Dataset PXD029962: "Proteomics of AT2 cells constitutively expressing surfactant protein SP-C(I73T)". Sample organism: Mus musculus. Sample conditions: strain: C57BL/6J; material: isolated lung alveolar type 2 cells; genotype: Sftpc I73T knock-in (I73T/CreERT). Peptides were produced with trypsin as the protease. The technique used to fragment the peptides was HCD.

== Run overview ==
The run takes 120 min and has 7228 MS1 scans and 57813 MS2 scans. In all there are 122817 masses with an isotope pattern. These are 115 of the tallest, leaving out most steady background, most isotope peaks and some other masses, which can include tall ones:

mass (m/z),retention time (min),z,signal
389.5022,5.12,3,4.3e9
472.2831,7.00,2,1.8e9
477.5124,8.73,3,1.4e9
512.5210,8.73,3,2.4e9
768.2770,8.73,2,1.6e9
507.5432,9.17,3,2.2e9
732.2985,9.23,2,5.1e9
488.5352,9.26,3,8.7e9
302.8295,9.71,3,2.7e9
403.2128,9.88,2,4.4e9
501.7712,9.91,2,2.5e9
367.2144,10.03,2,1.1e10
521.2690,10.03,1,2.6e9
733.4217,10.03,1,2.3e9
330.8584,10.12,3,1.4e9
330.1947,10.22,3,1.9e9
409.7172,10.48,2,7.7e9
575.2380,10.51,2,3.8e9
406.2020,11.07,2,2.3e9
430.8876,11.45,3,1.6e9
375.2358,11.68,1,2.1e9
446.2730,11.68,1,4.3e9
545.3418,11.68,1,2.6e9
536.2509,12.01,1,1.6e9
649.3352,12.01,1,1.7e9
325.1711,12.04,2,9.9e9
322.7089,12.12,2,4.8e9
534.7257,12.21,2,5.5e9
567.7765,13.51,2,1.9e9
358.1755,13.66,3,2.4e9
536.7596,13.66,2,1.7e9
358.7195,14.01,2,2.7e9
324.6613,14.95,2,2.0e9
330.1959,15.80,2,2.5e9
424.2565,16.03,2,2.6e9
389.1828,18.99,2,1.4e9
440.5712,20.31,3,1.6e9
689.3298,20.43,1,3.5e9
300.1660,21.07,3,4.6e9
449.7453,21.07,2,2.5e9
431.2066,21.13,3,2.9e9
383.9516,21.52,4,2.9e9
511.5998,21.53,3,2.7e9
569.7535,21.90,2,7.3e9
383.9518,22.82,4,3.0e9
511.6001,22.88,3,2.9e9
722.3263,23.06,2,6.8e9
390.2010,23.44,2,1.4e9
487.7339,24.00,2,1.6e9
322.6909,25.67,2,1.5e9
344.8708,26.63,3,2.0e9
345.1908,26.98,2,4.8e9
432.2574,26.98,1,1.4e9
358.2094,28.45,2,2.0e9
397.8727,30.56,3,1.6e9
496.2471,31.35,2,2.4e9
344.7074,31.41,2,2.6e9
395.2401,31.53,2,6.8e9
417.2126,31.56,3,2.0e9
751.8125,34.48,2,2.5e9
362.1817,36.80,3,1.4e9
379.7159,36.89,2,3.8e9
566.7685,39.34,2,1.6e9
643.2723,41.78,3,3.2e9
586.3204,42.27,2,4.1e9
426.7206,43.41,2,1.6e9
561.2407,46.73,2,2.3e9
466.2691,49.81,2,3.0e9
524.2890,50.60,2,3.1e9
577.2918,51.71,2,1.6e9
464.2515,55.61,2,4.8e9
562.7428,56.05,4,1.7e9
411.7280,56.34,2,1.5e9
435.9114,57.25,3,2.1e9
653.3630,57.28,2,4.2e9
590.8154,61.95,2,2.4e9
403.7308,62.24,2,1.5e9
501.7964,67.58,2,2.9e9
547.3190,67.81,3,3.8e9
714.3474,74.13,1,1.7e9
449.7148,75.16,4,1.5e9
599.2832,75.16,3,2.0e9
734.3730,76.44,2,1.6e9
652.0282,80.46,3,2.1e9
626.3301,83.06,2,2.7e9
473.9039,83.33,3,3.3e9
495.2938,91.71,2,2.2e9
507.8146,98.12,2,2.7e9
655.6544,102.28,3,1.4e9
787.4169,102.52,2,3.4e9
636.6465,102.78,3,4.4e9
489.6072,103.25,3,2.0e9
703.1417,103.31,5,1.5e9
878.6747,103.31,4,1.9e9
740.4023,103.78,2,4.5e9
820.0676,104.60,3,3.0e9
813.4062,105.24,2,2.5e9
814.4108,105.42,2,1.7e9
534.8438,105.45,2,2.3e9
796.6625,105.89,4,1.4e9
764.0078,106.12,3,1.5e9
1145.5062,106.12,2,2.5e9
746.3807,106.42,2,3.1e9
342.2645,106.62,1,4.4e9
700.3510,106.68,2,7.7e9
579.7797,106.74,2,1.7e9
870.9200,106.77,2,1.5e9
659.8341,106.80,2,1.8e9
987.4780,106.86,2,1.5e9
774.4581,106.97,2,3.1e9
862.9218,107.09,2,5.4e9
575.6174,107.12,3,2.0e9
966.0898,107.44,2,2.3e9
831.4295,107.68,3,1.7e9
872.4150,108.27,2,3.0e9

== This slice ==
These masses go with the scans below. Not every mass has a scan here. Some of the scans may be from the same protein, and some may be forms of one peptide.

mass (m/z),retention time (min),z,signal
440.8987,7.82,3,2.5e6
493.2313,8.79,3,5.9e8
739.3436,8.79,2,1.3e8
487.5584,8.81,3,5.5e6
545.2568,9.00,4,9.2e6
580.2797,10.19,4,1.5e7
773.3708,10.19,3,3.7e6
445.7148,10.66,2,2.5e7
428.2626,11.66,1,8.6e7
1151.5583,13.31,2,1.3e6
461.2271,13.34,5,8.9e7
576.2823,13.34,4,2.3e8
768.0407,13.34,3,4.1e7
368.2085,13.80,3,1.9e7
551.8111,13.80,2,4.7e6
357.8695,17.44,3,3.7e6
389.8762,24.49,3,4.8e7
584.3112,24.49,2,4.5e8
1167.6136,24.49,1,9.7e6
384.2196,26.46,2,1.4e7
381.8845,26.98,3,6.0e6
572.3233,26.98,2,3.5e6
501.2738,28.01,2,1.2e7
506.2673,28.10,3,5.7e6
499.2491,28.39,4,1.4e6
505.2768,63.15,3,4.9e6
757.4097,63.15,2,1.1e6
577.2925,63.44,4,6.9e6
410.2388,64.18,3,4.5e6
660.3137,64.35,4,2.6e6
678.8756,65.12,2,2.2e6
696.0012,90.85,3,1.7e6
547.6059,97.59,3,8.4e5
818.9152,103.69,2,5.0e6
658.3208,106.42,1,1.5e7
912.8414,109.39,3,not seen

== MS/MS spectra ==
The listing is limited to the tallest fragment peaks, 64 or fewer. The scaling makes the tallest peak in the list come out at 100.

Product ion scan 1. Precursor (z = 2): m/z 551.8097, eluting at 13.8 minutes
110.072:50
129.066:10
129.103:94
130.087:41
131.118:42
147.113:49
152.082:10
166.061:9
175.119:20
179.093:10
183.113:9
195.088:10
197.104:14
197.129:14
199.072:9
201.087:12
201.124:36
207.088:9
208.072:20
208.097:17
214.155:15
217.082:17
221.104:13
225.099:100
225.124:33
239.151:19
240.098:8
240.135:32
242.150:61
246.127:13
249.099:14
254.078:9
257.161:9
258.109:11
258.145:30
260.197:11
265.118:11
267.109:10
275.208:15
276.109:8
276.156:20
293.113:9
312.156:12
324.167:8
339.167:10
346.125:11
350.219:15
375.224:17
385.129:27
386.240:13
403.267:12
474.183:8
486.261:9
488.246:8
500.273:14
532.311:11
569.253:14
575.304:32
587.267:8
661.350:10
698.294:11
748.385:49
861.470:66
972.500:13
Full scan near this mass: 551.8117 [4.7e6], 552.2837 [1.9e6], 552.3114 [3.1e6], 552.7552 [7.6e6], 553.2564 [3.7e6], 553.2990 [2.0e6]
Suggested sequence: IQLSEEQKK, 99%
Protein: Periplakin (Ppl, Q9R269)
Fragment matches: y1 = 147.11, y2 = 275.21, y3 = 403.27, y4 = 532.31, y5 = 661.35, y6 = 748.39, y7 = 861.47, b2 = 242.15, y1-H2O = 129.10, y1-NH3 = 130.09, y3-NH3 = 386.24, y4-NH3^2 = 258.15, y8-NH3 = 972.50, y8-H2O^2 = 486.26, b2-NH3 = 225.12, a2 = 214.16, internal-SEE = 346.13, internal-SEEQ = 474.18

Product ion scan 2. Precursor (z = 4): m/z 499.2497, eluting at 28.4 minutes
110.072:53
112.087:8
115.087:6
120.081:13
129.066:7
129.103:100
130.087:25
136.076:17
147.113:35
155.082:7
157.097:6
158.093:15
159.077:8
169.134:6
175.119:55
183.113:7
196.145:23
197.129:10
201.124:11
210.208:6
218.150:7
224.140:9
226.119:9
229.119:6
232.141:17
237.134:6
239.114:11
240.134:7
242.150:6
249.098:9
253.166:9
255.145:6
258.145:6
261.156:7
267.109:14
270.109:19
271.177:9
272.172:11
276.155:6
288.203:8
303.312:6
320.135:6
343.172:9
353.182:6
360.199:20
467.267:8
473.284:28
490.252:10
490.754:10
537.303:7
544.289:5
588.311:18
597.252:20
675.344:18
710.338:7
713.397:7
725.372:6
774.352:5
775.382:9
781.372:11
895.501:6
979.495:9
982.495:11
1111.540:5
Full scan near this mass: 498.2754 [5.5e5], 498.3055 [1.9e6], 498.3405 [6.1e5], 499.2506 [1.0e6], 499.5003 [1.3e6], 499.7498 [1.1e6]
Suggested sequence: HEVLRTENPGDASDLQGR, 99%
Protein: Periplakin (Ppl, Q9R269)
Fragment matches: y1 = 175.12, y2 = 232.14, y3 = 360.20, y4 = 473.28, y5 = 588.31, y6 = 675.34, b2 = 267.11, b4^2 = 240.13, b8 = 979.50, b8^2 = 490.25, y1-NH3 = 158.09, y3-NH3 = 343.17, b2-H2O = 249.10, a2 = 239.11, internal-PGD = 270.11, Imm-H = 110.07, Imm-R-NH3 = 112.09, b8^2 13C = 490.75

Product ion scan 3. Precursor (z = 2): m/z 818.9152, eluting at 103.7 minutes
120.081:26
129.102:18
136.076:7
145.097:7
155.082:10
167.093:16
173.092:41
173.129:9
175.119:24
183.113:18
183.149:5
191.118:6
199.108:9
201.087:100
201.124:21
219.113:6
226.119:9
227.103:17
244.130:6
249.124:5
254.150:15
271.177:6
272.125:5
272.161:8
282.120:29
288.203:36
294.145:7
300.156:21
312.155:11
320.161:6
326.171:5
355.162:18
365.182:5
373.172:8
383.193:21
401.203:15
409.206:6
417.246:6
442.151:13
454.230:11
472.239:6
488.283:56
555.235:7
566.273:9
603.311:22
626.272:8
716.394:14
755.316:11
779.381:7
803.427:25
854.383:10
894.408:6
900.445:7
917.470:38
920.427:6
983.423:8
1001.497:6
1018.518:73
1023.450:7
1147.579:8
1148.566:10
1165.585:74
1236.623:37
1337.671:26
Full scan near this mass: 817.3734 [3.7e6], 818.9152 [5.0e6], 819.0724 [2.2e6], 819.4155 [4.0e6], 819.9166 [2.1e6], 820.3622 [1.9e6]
Suggested sequence: AEVTAFTNSIDAELR, 99%
Protein: Periplakin (Ppl, Q9R269)
Fragment matches: y1 = 175.12, y2 = 288.20, y3 = 417.25, y4 = 488.28, y5 = 603.31, y6 = 716.39, y7 = 803.43, y8 = 917.47, y9 = 1018.52, y10 = 1165.59, y11 = 1236.62, y12 = 1337.67, b2 = 201.09, b3 = 300.16, b4 = 401.20, b5 = 472.24, y2-NH3 = 271.18, y8-NH3 = 900.45, y9-NH3 = 1001.50, y10-H2O = 1147.58, y10-NH3 = 1148.57, b4-H2O = 383.19, b5-H2O = 454.23, a2 = 173.09, a3 = 272.16, internal-VT-CO = 173.13, internal-VT-H2O = 183.11, internal-AF-CO = 191.12, internal-VT = 201.12, internal-AF = 219.11, internal-FT = 249.12, internal-TAF = 320.16, Imm-F = 120.08

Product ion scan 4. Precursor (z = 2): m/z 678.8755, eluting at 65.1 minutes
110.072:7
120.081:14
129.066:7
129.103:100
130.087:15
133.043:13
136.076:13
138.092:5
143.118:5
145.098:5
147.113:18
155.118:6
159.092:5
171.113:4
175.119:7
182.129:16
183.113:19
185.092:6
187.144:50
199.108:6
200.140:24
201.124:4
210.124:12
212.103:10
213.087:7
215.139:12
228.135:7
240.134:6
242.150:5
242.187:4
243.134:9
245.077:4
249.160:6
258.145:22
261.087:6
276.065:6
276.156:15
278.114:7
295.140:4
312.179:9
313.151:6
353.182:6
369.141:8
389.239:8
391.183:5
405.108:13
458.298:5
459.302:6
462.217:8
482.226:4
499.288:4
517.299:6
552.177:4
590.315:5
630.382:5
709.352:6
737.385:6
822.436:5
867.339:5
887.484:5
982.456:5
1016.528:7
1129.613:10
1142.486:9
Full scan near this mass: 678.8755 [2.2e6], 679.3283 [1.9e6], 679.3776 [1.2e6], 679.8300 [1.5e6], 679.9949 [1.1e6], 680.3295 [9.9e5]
Suggested sequence: QVIEEQLQLEK, 99%
Protein: Trichoplein keratin filament-binding protein (Tchp, Q3TVW5)
Fragment matches: y1 = 147.11, y2 = 276.16, y3 = 389.24, y4 = 517.30, y5 = 630.38, y7 = 887.48, y8 = 1016.53, y9 = 1129.61, b2 = 228.14, y1-H2O = 129.10, y1-NH3 = 130.09, y2-H2O = 258.15, y4-H2O = 499.29, b2-H2O = 210.12, b6-H2O = 709.35, b7-H2O = 822.44, a2 = 200.14

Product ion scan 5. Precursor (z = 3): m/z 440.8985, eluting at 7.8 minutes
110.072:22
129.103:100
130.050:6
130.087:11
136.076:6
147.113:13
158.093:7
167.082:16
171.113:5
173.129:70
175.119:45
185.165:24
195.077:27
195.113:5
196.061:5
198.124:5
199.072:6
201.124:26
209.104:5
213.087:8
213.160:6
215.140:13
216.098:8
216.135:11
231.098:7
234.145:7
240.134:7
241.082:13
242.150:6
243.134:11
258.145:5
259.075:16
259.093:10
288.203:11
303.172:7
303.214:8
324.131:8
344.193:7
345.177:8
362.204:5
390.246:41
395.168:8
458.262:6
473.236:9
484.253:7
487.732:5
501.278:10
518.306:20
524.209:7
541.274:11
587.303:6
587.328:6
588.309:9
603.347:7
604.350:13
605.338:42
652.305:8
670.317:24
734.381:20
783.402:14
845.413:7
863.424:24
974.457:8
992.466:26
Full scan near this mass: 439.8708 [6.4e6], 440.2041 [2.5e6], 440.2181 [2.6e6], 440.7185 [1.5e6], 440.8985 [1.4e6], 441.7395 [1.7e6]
Suggested sequence: KSLEEESQSKR, 99%
Protein: Periplakin (Ppl, Q9R269)
Fragment matches: y1 = 175.12, y2 = 303.21, y3 = 390.25, y4 = 518.31, y5 = 605.34, y5^2 = 303.17, y6 = 734.38, y7 = 863.42, y8 = 992.47, b2 = 216.14, b4 = 458.26, b5 = 587.30, y1-NH3 = 158.09, y4-NH3 = 501.28, y5-H2O = 587.33, y5-NH3 = 588.31, y7-H2O = 845.41, y8-H2O = 974.46, y8-H2O^2 = 487.73, b2-H2O = 198.12, internal-QSK = 344.19

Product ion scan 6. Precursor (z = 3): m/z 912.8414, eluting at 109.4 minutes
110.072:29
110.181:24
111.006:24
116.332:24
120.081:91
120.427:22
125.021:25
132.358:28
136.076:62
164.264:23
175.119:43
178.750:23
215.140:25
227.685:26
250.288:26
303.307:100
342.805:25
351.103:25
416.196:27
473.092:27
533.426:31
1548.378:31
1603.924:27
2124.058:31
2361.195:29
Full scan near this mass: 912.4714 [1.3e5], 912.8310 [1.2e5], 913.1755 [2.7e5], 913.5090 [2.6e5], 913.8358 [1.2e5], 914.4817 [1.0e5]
Suggested sequence: not identified

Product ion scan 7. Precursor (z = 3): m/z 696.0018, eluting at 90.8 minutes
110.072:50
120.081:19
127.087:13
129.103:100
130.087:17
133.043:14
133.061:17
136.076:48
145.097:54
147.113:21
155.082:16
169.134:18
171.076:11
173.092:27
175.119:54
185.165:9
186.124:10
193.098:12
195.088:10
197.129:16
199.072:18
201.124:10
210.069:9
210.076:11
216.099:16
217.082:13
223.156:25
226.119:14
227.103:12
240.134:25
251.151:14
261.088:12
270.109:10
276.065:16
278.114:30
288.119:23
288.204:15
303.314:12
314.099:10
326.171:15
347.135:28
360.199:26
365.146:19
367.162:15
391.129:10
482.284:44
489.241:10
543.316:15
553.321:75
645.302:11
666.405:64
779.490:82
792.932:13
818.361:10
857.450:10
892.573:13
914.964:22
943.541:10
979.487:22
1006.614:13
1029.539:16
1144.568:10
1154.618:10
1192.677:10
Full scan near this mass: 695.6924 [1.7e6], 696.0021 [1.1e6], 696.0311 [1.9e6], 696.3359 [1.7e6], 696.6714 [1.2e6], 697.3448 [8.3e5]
Suggested sequence: TADC[Carbamidomethyl]ETSEADNILLAGHLR, 99%
Protein: Ubiquitin carboxyl-terminal hydrolase 24 (Usp24, B1AY13)
Fragment matches: y1 = 175.12, y2 = 288.20, y4 = 482.28, y5 = 553.32, y6 = 666.41, y7 = 779.49, y8 = 892.57, y9 = 1006.61, y11 = 1192.68, b2 = 173.09, b3 = 288.12, b2-H2O = 155.08, b3-H2O = 270.11, a2 = 145.10, internal-C[Carbamidomethyl]ET = 391.13, Imm-H = 110.07, Imm-C(cam) = 133.04

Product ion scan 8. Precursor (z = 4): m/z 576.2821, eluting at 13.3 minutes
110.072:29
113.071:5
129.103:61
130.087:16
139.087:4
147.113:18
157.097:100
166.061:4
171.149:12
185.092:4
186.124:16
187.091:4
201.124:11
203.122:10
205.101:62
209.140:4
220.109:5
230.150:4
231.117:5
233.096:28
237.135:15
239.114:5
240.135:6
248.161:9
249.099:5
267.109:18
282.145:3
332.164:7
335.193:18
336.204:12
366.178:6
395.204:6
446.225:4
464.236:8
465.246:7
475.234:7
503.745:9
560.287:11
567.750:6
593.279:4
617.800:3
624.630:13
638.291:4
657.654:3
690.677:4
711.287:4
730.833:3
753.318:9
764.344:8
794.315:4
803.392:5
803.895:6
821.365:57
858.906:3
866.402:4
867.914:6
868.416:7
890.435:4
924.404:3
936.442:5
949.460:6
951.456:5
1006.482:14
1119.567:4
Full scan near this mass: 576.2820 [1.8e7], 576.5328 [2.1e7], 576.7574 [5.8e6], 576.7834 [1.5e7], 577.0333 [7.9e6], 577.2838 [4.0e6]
Suggested sequence: TMVVHEKQDDLGKGGNEESTK, 99%
Protein: Superoxide dismutase [Cu-Zn] (Sod1, P08228)
Fragment matches: y1 = 147.11, y2 = 248.16, y3 = 335.19, y4 = 464.24, y5 = 593.28, y7 = 764.34, y8 = 821.37, y9 = 949.46, y9^2 = 475.23, y10 = 1006.48, y10^2 = 503.75, y11 = 1119.57, y11^2 = 560.29, y12^2 = 617.80, y15^2 = 803.39, y16^2 = 867.91, y17^2 = 936.44, y17^3 = 624.63, y18^3 = 657.65, y19^3 = 690.68, b2 = 233.10, b3 = 332.16, y1-H2O = 129.10, y1-NH3 = 130.09, y2-H2O = 230.15, y4-H2O = 446.23, y14-NH3^2 = 730.83, y16-H2O^2 = 858.91, a2 = 205.10, internal-GK = 186.12, internal-MV-CO = 203.12, internal-VH-CO = 209.14, internal-MV = 231.12, internal-VH = 237.14, internal-HE-CO = 239.11, internal-HE-H2O = 249.10, internal-HE = 267.11, internal-VVH = 336.20, internal-VHE = 366.18, internal-HEK = 395.20, internal-VVHE = 465.25, Imm-H = 110.07, y15^2 13C = 803.90, y16^2 13C = 868.42

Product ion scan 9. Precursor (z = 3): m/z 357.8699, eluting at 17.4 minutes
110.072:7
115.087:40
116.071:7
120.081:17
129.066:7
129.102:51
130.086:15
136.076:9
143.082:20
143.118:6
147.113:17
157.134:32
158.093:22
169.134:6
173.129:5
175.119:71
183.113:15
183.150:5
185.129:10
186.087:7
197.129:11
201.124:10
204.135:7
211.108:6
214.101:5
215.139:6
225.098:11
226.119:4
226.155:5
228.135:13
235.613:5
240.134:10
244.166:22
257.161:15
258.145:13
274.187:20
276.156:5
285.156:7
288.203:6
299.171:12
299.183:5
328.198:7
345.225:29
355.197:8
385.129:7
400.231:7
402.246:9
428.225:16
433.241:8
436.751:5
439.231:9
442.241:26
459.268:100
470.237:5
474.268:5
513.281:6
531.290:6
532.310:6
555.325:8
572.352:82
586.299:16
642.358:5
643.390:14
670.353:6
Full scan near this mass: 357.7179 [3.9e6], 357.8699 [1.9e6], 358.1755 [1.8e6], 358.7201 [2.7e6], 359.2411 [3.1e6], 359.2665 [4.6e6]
Suggested sequence: RAAELEVQR, 85%
Protein: Periplakin (Ppl, Q9R269)
Fragment matches: y1 = 175.12, y3 = 402.25, y4 = 531.29, b3 = 299.18, b4 = 428.23, b6 = 670.35, y1-NH3 = 158.09, y4-H2O = 513.28, a4 = 400.23, a6 = 642.36

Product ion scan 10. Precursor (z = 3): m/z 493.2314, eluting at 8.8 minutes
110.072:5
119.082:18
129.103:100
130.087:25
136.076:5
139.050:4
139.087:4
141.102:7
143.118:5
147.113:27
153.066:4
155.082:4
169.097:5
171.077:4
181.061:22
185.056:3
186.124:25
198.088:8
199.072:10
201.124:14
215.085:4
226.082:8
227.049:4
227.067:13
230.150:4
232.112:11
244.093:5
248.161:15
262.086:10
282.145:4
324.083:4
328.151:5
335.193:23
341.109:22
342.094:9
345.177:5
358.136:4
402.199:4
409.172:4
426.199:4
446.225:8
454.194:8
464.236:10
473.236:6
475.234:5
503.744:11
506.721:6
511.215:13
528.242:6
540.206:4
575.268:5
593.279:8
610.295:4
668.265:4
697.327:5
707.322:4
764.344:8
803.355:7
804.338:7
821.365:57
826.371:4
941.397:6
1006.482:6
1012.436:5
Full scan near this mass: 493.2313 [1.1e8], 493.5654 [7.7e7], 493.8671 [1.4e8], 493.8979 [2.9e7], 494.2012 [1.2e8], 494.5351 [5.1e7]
Relative to scan 8, this peptide measures about 824.43 Da lighter. Recurring here: scan 8's y3, y4, y5, y7, y8, y9^2, y10 and y10^2.
Suggested sequence: QDDLGKGGNEESTK, 99%
Protein: Superoxide dismutase [Cu-Zn] (Sod1, P08228)
Fragment matches: y1 = 147.11, y2 = 248.16, y3 = 335.19, y4 = 464.24, y5 = 593.28, y6 = 707.32, y7 = 764.34, y8 = 821.37, y9^2 = 475.23, y10 = 1006.48, y10^2 = 503.74, b2 = 244.09, y1-H2O = 129.10, y1-NH3 = 130.09, y2-H2O = 230.15, y4-H2O = 446.23, y5-H2O = 575.27, y8-H2O = 803.36, y8-NH3 = 804.34, b2-H2O = 226.08, b2-NH3 = 227.07, b3-H2O = 341.11, b3-NH3 = 342.09, b4-H2O = 454.19, b5-H2O = 511.22, internal-GK = 186.12, internal-GGNE = 358.14

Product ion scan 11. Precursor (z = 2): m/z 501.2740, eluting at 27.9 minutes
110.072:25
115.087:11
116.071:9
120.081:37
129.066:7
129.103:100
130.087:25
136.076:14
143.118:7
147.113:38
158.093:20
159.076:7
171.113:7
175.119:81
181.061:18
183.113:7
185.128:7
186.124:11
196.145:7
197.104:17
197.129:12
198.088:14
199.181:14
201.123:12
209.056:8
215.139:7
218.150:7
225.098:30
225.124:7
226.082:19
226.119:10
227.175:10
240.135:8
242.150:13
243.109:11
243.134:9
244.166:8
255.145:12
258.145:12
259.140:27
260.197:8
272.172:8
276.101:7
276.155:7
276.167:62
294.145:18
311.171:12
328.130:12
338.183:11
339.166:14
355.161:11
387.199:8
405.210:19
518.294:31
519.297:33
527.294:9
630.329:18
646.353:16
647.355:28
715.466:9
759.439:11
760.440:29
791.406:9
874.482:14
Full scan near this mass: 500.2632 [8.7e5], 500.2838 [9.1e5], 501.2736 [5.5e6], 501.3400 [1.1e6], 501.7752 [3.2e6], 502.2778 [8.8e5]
Suggested sequence: QNLQLETR, 99%
Protein: Periplakin (Ppl, Q9R269)
Fragment matches: y1 = 175.12, y2 = 276.17, y3 = 405.21, y4 = 518.29, y5 = 646.35, y6 = 759.44, b2 = 243.11, y1-NH3 = 158.09, y2-NH3 = 259.14, y3-H2O = 387.20, b2-H2O = 225.10, b2-NH3 = 226.08, b3-H2O = 338.18, b3-NH3 = 339.17

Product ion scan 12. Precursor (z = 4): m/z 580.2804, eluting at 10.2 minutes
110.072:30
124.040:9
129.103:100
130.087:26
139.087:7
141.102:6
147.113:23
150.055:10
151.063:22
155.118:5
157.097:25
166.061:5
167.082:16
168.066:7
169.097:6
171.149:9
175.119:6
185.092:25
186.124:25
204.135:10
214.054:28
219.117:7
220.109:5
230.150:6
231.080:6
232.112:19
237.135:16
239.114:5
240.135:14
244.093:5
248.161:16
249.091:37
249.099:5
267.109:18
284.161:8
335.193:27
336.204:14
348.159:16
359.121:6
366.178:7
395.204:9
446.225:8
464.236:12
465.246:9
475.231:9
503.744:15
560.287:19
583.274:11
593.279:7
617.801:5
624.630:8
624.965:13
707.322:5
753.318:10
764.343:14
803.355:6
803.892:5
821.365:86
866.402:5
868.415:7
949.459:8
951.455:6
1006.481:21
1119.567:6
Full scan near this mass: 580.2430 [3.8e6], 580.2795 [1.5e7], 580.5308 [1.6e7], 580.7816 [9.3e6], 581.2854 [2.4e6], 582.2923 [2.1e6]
Compared with scan 8, this peptide measures about 15.99 Da heavier. Recurring here: scan 8's y9, y9^2, y10, y10^2, y11, y11^2, y12^2 and y17^3. Moved by the same mass: scan 8's b2 to 249.09, b3 to 348.16.
Suggested sequence: TM[Oxidation]VVHEKQDDLGKGGNEESTK, 99%
Protein: Superoxide dismutase [Cu-Zn] (Sod1, P08228)
Fragment matches: y1 = 147.11, y2 = 248.16, y3 = 335.19, y4 = 464.24, y5 = 593.28, y6 = 707.32, y7 = 764.34, y8 = 821.37, y9 = 949.46, y9^2 = 475.23, y10 = 1006.48, y10^2 = 503.74, y11 = 1119.57, y11^2 = 560.29, y12^2 = 617.80, y17^3 = 624.63, b2 = 249.09, b3 = 348.16, y1-H2O = 129.10, y1-NH3 = 130.09, y2-H2O = 230.15, y4-H2O = 446.23, y8-H2O = 803.36, b2-CH4SO = 185.09, b2-H2O = 231.08, b3-CH4SO = 284.16, internal-GK = 186.12, internal-VH = 237.14, internal-HE-CO = 239.11, internal-QD = 244.09, internal-HE-H2O = 249.10, internal-HE = 267.11, internal-VVH = 336.20, internal-QDD = 359.12, internal-VHE = 366.18, internal-HEK = 395.20, internal-VVHE = 465.25, Imm-H = 110.07, y17^3 13C = 624.97

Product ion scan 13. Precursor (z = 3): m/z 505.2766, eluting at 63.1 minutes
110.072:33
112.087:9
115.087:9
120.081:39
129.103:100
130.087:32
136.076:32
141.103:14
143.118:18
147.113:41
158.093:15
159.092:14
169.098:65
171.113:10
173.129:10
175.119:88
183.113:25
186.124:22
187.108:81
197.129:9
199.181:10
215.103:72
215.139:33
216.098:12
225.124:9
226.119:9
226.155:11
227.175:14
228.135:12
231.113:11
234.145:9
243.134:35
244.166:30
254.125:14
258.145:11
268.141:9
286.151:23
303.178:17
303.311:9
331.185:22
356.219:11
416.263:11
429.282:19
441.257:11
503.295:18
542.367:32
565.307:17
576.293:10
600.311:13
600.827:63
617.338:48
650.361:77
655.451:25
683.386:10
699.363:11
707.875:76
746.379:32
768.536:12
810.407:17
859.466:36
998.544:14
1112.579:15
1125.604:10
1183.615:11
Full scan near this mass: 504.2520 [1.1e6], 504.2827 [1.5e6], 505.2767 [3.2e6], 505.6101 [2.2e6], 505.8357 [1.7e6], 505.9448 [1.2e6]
Suggested sequence: VDVANRLENSLQR, 99%
Protein: Periplakin (Ppl, Q9R269)
Fragment matches: y1 = 175.12, y2 = 303.18, y3 = 416.26, y4 = 503.30, y5 = 617.34, y6 = 746.38, y7 = 859.47, y9^2 = 565.31, y10^2 = 600.83, y11^2 = 650.36, y12^2 = 707.88, b2 = 215.10, y1-NH3 = 158.09, y2-NH3 = 286.15, y5-NH3 = 600.31, y8-NH3 = 998.54, y9-NH3 = 1112.58, y10-NH3 = 1183.62, y12-NH3^2 = 699.36, a2 = 187.11, internal-VA-CO = 143.12, internal-VA = 171.11, internal-LE-CO = 215.14, internal-LE-H2O = 225.12, internal-LE = 243.13, internal-VANR = 441.26, Imm-R-NH3 = 112.09

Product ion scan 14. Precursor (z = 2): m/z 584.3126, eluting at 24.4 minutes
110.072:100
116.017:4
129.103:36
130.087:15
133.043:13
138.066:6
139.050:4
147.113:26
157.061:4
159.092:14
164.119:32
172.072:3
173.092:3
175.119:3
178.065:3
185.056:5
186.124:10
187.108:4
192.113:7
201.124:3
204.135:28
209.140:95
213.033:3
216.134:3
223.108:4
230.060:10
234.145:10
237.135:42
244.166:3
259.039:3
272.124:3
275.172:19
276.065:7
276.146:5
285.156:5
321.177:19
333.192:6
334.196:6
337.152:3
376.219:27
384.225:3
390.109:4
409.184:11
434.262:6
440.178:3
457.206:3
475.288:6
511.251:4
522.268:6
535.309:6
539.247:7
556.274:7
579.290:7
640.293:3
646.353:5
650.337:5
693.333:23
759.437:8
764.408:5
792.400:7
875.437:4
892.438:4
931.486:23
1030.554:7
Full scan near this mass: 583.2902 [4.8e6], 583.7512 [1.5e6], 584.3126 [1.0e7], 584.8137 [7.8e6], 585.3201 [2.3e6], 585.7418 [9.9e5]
Suggested sequence: HVGDLGNVTAGK, 99%
Protein: Superoxide dismutase [Cu-Zn] (Sod1, P08228)
Fragment matches: y1 = 147.11, y2 = 204.14, y3 = 275.17, y4 = 376.22, y5 = 475.29, y7 = 646.35, y8 = 759.44, y10 = 931.49, y11 = 1030.55, b2 = 237.14, b4 = 409.18, b5 = 522.27, b6 = 579.29, b7 = 693.33, b8 = 792.40, y1-H2O = 129.10, y1-NH3 = 130.09, y2-H2O = 186.12, y2-NH3 = 187.11, b3-H2O = 276.15, b9-H2O = 875.44, a2 = 209.14, a8 = 764.41, internal-GN = 172.07, internal-TA = 173.09, internal-VT = 201.12, internal-VGD = 272.12, internal-LGN = 285.16, internal-LGNV = 384.23, Imm-H = 110.07

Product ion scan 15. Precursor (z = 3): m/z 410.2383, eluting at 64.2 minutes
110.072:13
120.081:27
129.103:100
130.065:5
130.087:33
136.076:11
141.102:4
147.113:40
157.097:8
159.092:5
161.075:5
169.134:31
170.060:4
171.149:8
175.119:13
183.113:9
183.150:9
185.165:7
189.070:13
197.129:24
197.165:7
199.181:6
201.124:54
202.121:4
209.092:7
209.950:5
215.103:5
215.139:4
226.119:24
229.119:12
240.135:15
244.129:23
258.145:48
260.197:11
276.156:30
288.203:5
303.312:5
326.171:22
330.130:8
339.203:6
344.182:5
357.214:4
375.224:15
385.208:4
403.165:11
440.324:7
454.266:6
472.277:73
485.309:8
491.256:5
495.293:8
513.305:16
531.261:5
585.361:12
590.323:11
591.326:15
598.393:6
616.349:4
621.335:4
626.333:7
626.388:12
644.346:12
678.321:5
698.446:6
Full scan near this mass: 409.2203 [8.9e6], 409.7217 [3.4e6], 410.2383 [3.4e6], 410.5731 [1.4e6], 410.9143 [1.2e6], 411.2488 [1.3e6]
Suggested sequence: MGVDKIIPVEK, 99%
Protein: Microtubule-associated protein RP/EB family member 3 (Mapre3, Q6PER3)
Fragment matches: y1 = 147.11, y2 = 276.16, y3 = 375.22, y4 = 472.28, y5 = 585.36, y6 = 698.45, b2 = 189.07, b4 = 403.17, b5 = 531.26, b6 = 644.35, y1-H2O = 129.10, y1-NH3 = 130.09, y2-H2O = 258.15, y3-H2O = 357.21, y4-H2O = 454.27, b6-H2O = 626.33, a2 = 161.08, a6 = 616.35, internal-PVE = 326.17

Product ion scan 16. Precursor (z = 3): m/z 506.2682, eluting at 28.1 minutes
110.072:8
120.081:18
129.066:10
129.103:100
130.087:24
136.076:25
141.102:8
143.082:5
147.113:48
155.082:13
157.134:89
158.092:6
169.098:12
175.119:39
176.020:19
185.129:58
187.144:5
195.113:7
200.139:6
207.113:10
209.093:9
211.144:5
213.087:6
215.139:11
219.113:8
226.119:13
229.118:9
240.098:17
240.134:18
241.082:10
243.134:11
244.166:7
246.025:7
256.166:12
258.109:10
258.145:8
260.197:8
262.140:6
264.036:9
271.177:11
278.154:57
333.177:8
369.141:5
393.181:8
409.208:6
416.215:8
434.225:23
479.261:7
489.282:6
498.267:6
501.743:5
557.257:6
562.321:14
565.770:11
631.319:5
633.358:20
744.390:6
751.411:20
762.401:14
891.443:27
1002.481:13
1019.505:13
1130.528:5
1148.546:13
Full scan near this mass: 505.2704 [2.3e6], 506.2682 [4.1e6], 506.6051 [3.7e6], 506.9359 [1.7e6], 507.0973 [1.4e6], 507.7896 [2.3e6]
Suggested sequence: LAALEQEEAKTGEK, 99%
Protein: Periplakin (Ppl, Q9R269)
Fragment matches: y1 = 147.11, y3 = 333.18, y4 = 434.23, y5 = 562.32, y6 = 633.36, y7 = 762.40, y8 = 891.44, y9 = 1019.51, y10 = 1148.55, y11^2 = 631.32, b2 = 185.13, b3 = 256.17, y1-H2O = 129.10, y1-NH3 = 130.09, y2-H2O = 258.15, y4-H2O = 416.22, y7-H2O = 744.39, y9-NH3 = 1002.48, y9-NH3^2 = 501.74, y10-H2O = 1130.53, y10-H2O^2 = 565.77, a2 = 157.13, internal-AA = 143.08, internal-AK = 200.14, internal-LE-CO = 215.14, internal-EQ-H2O = 240.10, internal-LE = 243.13, internal-EQ = 258.11

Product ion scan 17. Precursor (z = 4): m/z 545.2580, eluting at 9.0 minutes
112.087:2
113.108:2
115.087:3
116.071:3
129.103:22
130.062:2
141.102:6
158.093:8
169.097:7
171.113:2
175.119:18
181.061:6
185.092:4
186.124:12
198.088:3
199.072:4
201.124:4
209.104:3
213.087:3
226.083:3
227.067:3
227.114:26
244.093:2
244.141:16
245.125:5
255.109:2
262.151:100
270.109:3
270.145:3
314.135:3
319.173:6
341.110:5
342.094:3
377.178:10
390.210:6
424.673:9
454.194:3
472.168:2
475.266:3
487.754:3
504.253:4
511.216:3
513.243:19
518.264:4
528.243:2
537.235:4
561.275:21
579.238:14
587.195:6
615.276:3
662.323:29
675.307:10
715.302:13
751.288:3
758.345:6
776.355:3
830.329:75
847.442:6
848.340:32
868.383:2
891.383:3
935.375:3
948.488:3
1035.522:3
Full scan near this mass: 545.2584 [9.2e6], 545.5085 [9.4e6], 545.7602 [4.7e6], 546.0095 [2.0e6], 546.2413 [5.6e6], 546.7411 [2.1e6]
Compared with scan 10, this peptide measures about 700.33 Da heavier. Shared peaks include scan 10's b2. Moved by the same mass: scan 10's y1 to 847.44 (y8 here), y2 to 948.49 (y9 here), y3 to 1035.52 (y10 here).
Suggested sequence: QDDLGKGGNEESTK[Carbamidomethyl]TGNAGSR, 90%
Protein: Superoxide dismutase [Cu-Zn] (Sod1, P08228)
Fragment matches: y1 = 175.12, y2 = 262.15, y3 = 319.17, y4 = 390.21, y5 = 504.25, y6 = 561.28, y7 = 662.32, y8 = 847.44, y9 = 948.49, y10 = 1035.52, y10^2 = 518.26, y20^4 = 513.24, b2 = 244.09, y1-NH3 = 158.09, y2-H2O = 244.14, y2-NH3 = 245.13, b2-H2O = 226.08, b2-NH3 = 227.07, b3-H2O = 341.11, b3-NH3 = 342.09, b4-H2O = 454.19, b5-H2O = 511.22, b8-H2O^2 = 377.18, b9-NH3 = 868.38, internal-LG = 171.11, internal-GK = 186.12, Imm-R-NH3 = 112.09

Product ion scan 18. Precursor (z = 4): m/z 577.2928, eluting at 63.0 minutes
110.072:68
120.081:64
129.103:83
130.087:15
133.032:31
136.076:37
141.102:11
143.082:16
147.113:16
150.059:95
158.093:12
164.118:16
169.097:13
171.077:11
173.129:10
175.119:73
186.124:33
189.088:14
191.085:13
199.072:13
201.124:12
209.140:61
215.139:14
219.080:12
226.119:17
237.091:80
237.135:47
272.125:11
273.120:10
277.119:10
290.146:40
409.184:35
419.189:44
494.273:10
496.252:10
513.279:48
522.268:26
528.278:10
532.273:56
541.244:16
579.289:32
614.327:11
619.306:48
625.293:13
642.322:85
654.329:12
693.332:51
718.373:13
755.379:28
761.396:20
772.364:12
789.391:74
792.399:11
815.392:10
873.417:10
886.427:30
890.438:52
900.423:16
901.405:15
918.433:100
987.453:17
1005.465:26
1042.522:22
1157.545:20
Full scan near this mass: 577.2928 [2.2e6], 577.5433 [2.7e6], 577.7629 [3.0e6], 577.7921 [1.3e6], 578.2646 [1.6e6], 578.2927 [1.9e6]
Against scan 14, this peptide measures about 1138.53 Da heavier. Shared peaks include that scan's b2, b4, b5, b6, b7 and b8.
Suggested sequence: HVGDLGNVTAGKDGVAN[Ammonia-loss]VSIEDR, 75%
Protein: Superoxide dismutase [Cu-Zn] (Sod1, P08228), if the peptide is right
Fragment matches: y1 = 175.12, y2 = 290.15, y3 = 419.19, y4 = 532.27, y5 = 619.31, y6 = 718.37, y7 = 815.39, y8 = 886.43, y10 = 1042.52, y11 = 1157.55, b2 = 237.14, b4 = 409.18, b5 = 522.27, b6 = 579.29, b7 = 693.33, b8 = 792.40, y1-NH3 = 158.09, y2-NH3 = 273.12, a2 = 209.14, a5 = 494.27, internal-VGD = 272.13, Imm-H = 110.07

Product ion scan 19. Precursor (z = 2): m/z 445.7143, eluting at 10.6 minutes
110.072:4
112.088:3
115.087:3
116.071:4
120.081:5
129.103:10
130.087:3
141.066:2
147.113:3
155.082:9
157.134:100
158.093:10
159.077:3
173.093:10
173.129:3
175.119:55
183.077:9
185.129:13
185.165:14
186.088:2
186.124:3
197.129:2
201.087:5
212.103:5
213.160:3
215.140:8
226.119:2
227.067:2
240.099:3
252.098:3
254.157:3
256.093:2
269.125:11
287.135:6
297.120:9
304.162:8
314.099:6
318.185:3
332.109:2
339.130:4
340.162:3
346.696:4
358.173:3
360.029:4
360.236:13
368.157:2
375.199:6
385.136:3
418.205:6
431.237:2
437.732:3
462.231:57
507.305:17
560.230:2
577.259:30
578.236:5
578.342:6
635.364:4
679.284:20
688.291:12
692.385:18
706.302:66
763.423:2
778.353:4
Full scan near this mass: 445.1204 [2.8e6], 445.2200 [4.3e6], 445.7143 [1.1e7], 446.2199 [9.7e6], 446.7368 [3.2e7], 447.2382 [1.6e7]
Suggested sequence: AIEDSAER, 99%
Protein: Periplakin (Ppl, Q9R269)
Fragment matches: y1 = 175.12, y2 = 304.16, y3 = 375.20, y4 = 462.23, y5 = 577.26, y6 = 706.30, b2 = 185.13, y1-NH3 = 158.09, y2-NH3 = 287.14, y3-NH3 = 358.17, y5-NH3 = 560.23, y6-H2O = 688.29, a2 = 157.13, internal-SA-H2O = 141.07, internal-SA = 159.08, internal-AE-CO = 173.09, internal-AE-H2O = 183.08, internal-AE = 201.09, internal-EDS-H2O = 314.10, internal-EDS = 332.11, Imm-R-NH3 = 112.09

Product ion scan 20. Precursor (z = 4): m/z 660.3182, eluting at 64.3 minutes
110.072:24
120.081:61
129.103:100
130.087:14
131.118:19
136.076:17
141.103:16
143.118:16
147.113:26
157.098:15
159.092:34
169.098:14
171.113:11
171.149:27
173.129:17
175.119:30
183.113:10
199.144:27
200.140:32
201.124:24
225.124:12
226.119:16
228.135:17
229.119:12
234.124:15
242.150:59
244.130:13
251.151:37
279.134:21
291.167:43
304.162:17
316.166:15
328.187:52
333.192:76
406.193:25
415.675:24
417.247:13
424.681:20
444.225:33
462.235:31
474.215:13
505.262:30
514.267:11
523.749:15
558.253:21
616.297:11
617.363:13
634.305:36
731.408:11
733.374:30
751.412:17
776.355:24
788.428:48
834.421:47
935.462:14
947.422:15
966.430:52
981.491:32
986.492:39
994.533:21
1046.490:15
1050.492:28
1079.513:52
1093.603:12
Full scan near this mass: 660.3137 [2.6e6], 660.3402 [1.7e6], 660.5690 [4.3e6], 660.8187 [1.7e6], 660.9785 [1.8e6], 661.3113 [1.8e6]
Suggested sequence: LHDEDHTVVASNNGPAFTVEVDGSK, 99%
Protein: Propionyl-CoA carboxylase alpha chain, mitochondrial (Pcca, Q91ZA3)
Fragment matches: y1 = 147.11, y3 = 291.17, y4 = 406.19, y5 = 505.26, y6 = 634.31, y7 = 733.37, y8 = 834.42, y9 = 981.49, b2 = 251.15, b7^2 = 424.68, b8 = 947.42, b8^2 = 474.22, b9 = 1046.49, b9^2 = 523.75, y1-H2O = 129.10, y1-NH3 = 130.09, y5-H2O^2 = 244.13, y6-H2O = 616.30, b7-H2O^2 = 415.68, internal-GPA = 226.12, internal-PAF = 316.17, internal-VEV = 328.19, Imm-H = 110.07, Imm-F = 120.08

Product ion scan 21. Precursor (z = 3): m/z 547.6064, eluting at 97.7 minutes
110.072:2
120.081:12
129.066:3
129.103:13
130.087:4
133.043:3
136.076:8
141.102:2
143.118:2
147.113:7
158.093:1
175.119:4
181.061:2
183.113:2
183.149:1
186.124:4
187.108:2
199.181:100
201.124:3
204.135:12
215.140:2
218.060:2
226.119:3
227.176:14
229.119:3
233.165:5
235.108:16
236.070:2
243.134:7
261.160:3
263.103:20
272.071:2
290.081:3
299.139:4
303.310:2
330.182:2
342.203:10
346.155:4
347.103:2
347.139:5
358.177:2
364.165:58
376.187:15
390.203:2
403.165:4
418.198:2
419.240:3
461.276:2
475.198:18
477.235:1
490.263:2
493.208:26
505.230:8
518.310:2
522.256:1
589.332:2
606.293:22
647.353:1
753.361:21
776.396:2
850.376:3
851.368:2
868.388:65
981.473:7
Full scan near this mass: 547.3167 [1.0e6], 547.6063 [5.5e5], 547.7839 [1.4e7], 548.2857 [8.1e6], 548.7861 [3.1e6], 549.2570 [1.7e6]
Suggested sequence: YYVDVPQEEVPFR, 80%
Protein: Tubulin-specific chaperone cofactor E-like protein (Tbcel, Q8C5W3), if the peptide is right
Fragment matches: y1 = 175.12, y3 = 419.24, y4 = 518.31, y5 = 647.35, y6 = 776.40, y1-NH3 = 158.09, a2 = 299.14, Imm-F = 120.08, Imm-Y = 136.08

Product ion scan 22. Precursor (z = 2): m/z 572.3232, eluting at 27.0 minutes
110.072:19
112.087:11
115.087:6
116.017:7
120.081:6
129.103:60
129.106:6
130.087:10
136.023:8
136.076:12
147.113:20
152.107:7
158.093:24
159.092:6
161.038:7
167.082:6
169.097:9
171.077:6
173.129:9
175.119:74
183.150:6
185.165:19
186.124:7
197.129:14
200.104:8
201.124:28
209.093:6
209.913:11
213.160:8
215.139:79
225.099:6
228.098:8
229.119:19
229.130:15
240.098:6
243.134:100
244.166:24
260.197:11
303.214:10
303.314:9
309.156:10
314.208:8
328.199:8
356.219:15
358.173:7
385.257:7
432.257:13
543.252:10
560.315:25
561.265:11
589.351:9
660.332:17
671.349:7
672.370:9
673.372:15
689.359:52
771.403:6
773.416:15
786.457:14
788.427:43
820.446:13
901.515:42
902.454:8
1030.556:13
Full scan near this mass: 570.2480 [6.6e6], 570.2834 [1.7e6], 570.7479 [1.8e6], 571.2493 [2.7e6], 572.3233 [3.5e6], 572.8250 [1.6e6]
Suggested sequence: LELVEQERK, 99%
Protein: Periplakin (Ppl, Q9R269)
Fragment matches: y1 = 147.11, y2 = 303.21, y3 = 432.26, y4 = 560.32, y5 = 689.36, y6 = 788.43, y7 = 901.52, y8 = 1030.56, b2 = 243.13, b3 = 356.22, y1-H2O = 129.10, y1-NH3 = 130.09, y5-H2O = 671.35, y6-NH3 = 771.40, a2 = 215.14, internal-LV-CO = 185.17, internal-VE-CO = 201.12, internal-LV = 213.16, internal-VE = 229.12, internal-EQER = 543.25, Imm-R-NH3 = 112.09

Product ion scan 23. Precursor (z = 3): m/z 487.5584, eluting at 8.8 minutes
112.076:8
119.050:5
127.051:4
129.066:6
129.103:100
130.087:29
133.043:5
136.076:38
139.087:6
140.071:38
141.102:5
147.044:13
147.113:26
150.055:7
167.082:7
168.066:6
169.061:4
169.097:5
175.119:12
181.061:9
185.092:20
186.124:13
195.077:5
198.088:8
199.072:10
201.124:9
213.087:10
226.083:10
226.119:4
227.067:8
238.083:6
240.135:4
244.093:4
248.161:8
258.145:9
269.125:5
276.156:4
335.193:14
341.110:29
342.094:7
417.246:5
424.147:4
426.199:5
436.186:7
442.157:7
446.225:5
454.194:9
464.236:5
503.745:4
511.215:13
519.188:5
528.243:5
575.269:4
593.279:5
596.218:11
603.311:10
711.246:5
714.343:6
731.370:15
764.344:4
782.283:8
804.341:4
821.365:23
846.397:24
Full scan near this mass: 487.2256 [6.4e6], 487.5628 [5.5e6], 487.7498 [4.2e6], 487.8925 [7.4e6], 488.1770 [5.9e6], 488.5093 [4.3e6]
Compared with scan 10, the neutral mass is about 17.02 Da lighter. Shared peaks include that scan's y1, y2, y3, y4, y5, y7, y8 and y10^2. Moved by the same mass: scan 10's b2 to 227.07.
Suggested sequence: [Gln->pyro-Glu]-QDDLGKGGNEESTK, 99%
Protein: Superoxide dismutase [Cu-Zn] (Sod1, P08228)
Fragment matches: y1 = 147.11, y2 = 248.16, y3 = 335.19, y4 = 464.24, y5 = 593.28, y7 = 764.34, y8 = 821.37, y10^2 = 503.75, b2 = 227.07, b3 = 342.09, y1-H2O = 129.10, y1-NH3 = 130.09, y4-H2O = 446.23, y5-H2O = 575.27, y8-NH3 = 804.34, a2 = 199.07

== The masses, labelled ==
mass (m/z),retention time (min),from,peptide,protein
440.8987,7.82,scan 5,KSLEEESQSKR,Ppl
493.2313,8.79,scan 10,QDDLGKGGNEESTK,Sod1
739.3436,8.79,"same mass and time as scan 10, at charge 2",QDDLGKGGNEESTK,Sod1
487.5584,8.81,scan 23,[Gln->pyro-Glu]-QDDLGKGGNEESTK,Sod1
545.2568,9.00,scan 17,QDDLGKGGNEESTK[Carbamidomethyl]TGNAGSR,Sod1
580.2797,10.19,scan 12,TM[Oxidation]VVHEKQDDLGKGGNEESTK,Sod1
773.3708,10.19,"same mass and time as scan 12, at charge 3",TM[Oxidation]VVHEKQDDLGKGGNEESTK,Sod1
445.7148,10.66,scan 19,AIEDSAER,Ppl
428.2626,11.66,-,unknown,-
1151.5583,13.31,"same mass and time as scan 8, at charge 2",TMVVHEKQDDLGKGGNEESTK,Sod1
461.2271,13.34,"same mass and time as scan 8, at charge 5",TMVVHEKQDDLGKGGNEESTK,Sod1
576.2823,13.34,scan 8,TMVVHEKQDDLGKGGNEESTK,Sod1
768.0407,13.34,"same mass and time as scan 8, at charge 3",TMVVHEKQDDLGKGGNEESTK,Sod1
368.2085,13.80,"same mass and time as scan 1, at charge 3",IQLSEEQKK,Ppl
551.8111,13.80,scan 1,IQLSEEQKK,Ppl
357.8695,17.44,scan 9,RAAELEVQR,Ppl
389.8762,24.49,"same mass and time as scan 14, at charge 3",HVGDLGNVTAGK,Sod1
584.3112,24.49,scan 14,HVGDLGNVTAGK,Sod1
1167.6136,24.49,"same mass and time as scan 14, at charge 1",HVGDLGNVTAGK,Sod1
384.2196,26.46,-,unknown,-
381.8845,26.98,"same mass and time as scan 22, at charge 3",LELVEQERK,Ppl
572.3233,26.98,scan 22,LELVEQERK,Ppl
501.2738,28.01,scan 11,QNLQLETR,Ppl
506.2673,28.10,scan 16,LAALEQEEAKTGEK,Ppl
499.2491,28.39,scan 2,HEVLRTENPGDASDLQGR,Ppl
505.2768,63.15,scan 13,VDVANRLENSLQR,Ppl
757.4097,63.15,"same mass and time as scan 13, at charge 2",VDVANRLENSLQR,Ppl
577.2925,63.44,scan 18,HVGDLGNVTAGKDGVAN[Ammonia-loss]VSIEDR (uncertain),"Sod1, if the peptide is right"
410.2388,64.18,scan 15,MGVDKIIPVEK,Mapre3
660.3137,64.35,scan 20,LHDEDHTVVASNNGPAFTVEVDGSK,Pcca
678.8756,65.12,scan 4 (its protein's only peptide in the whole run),QVIEEQLQLEK,Tchp (rests on one peptide)
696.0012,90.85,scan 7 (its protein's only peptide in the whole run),TADC[Carbamidomethyl]ETSEADNILLAGHLR,Usp24 (rests on one peptide)
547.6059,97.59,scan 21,YYVDVPQEEVPFR (uncertain),"Tbcel, if the peptide is right"
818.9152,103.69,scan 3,AEVTAFTNSIDAELR,Ppl
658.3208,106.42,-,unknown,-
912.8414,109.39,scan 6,unknown,-

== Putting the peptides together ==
- Scans 1, 2, 3, 5, 9, 11, 13, 16, 19 and 22: 10 peptides of Periplakin (Ppl, Q9R269). These scans cover residues 486-503, 536-543, 609-621, 1191-1199, 1311-1319, 1365-1379, 1413-1421, 1426-1439, 1520-1530 and 1572-1579 of its 1755 residues.
- Scans 8, 10, 12, 14, 17 and 23: 4 peptides of Superoxide dismutase [Cu-Zn] (Sod1, P08228). These scans cover residues 81-92 and 117-144 of its 154 residues. Scan 18 may belong here too.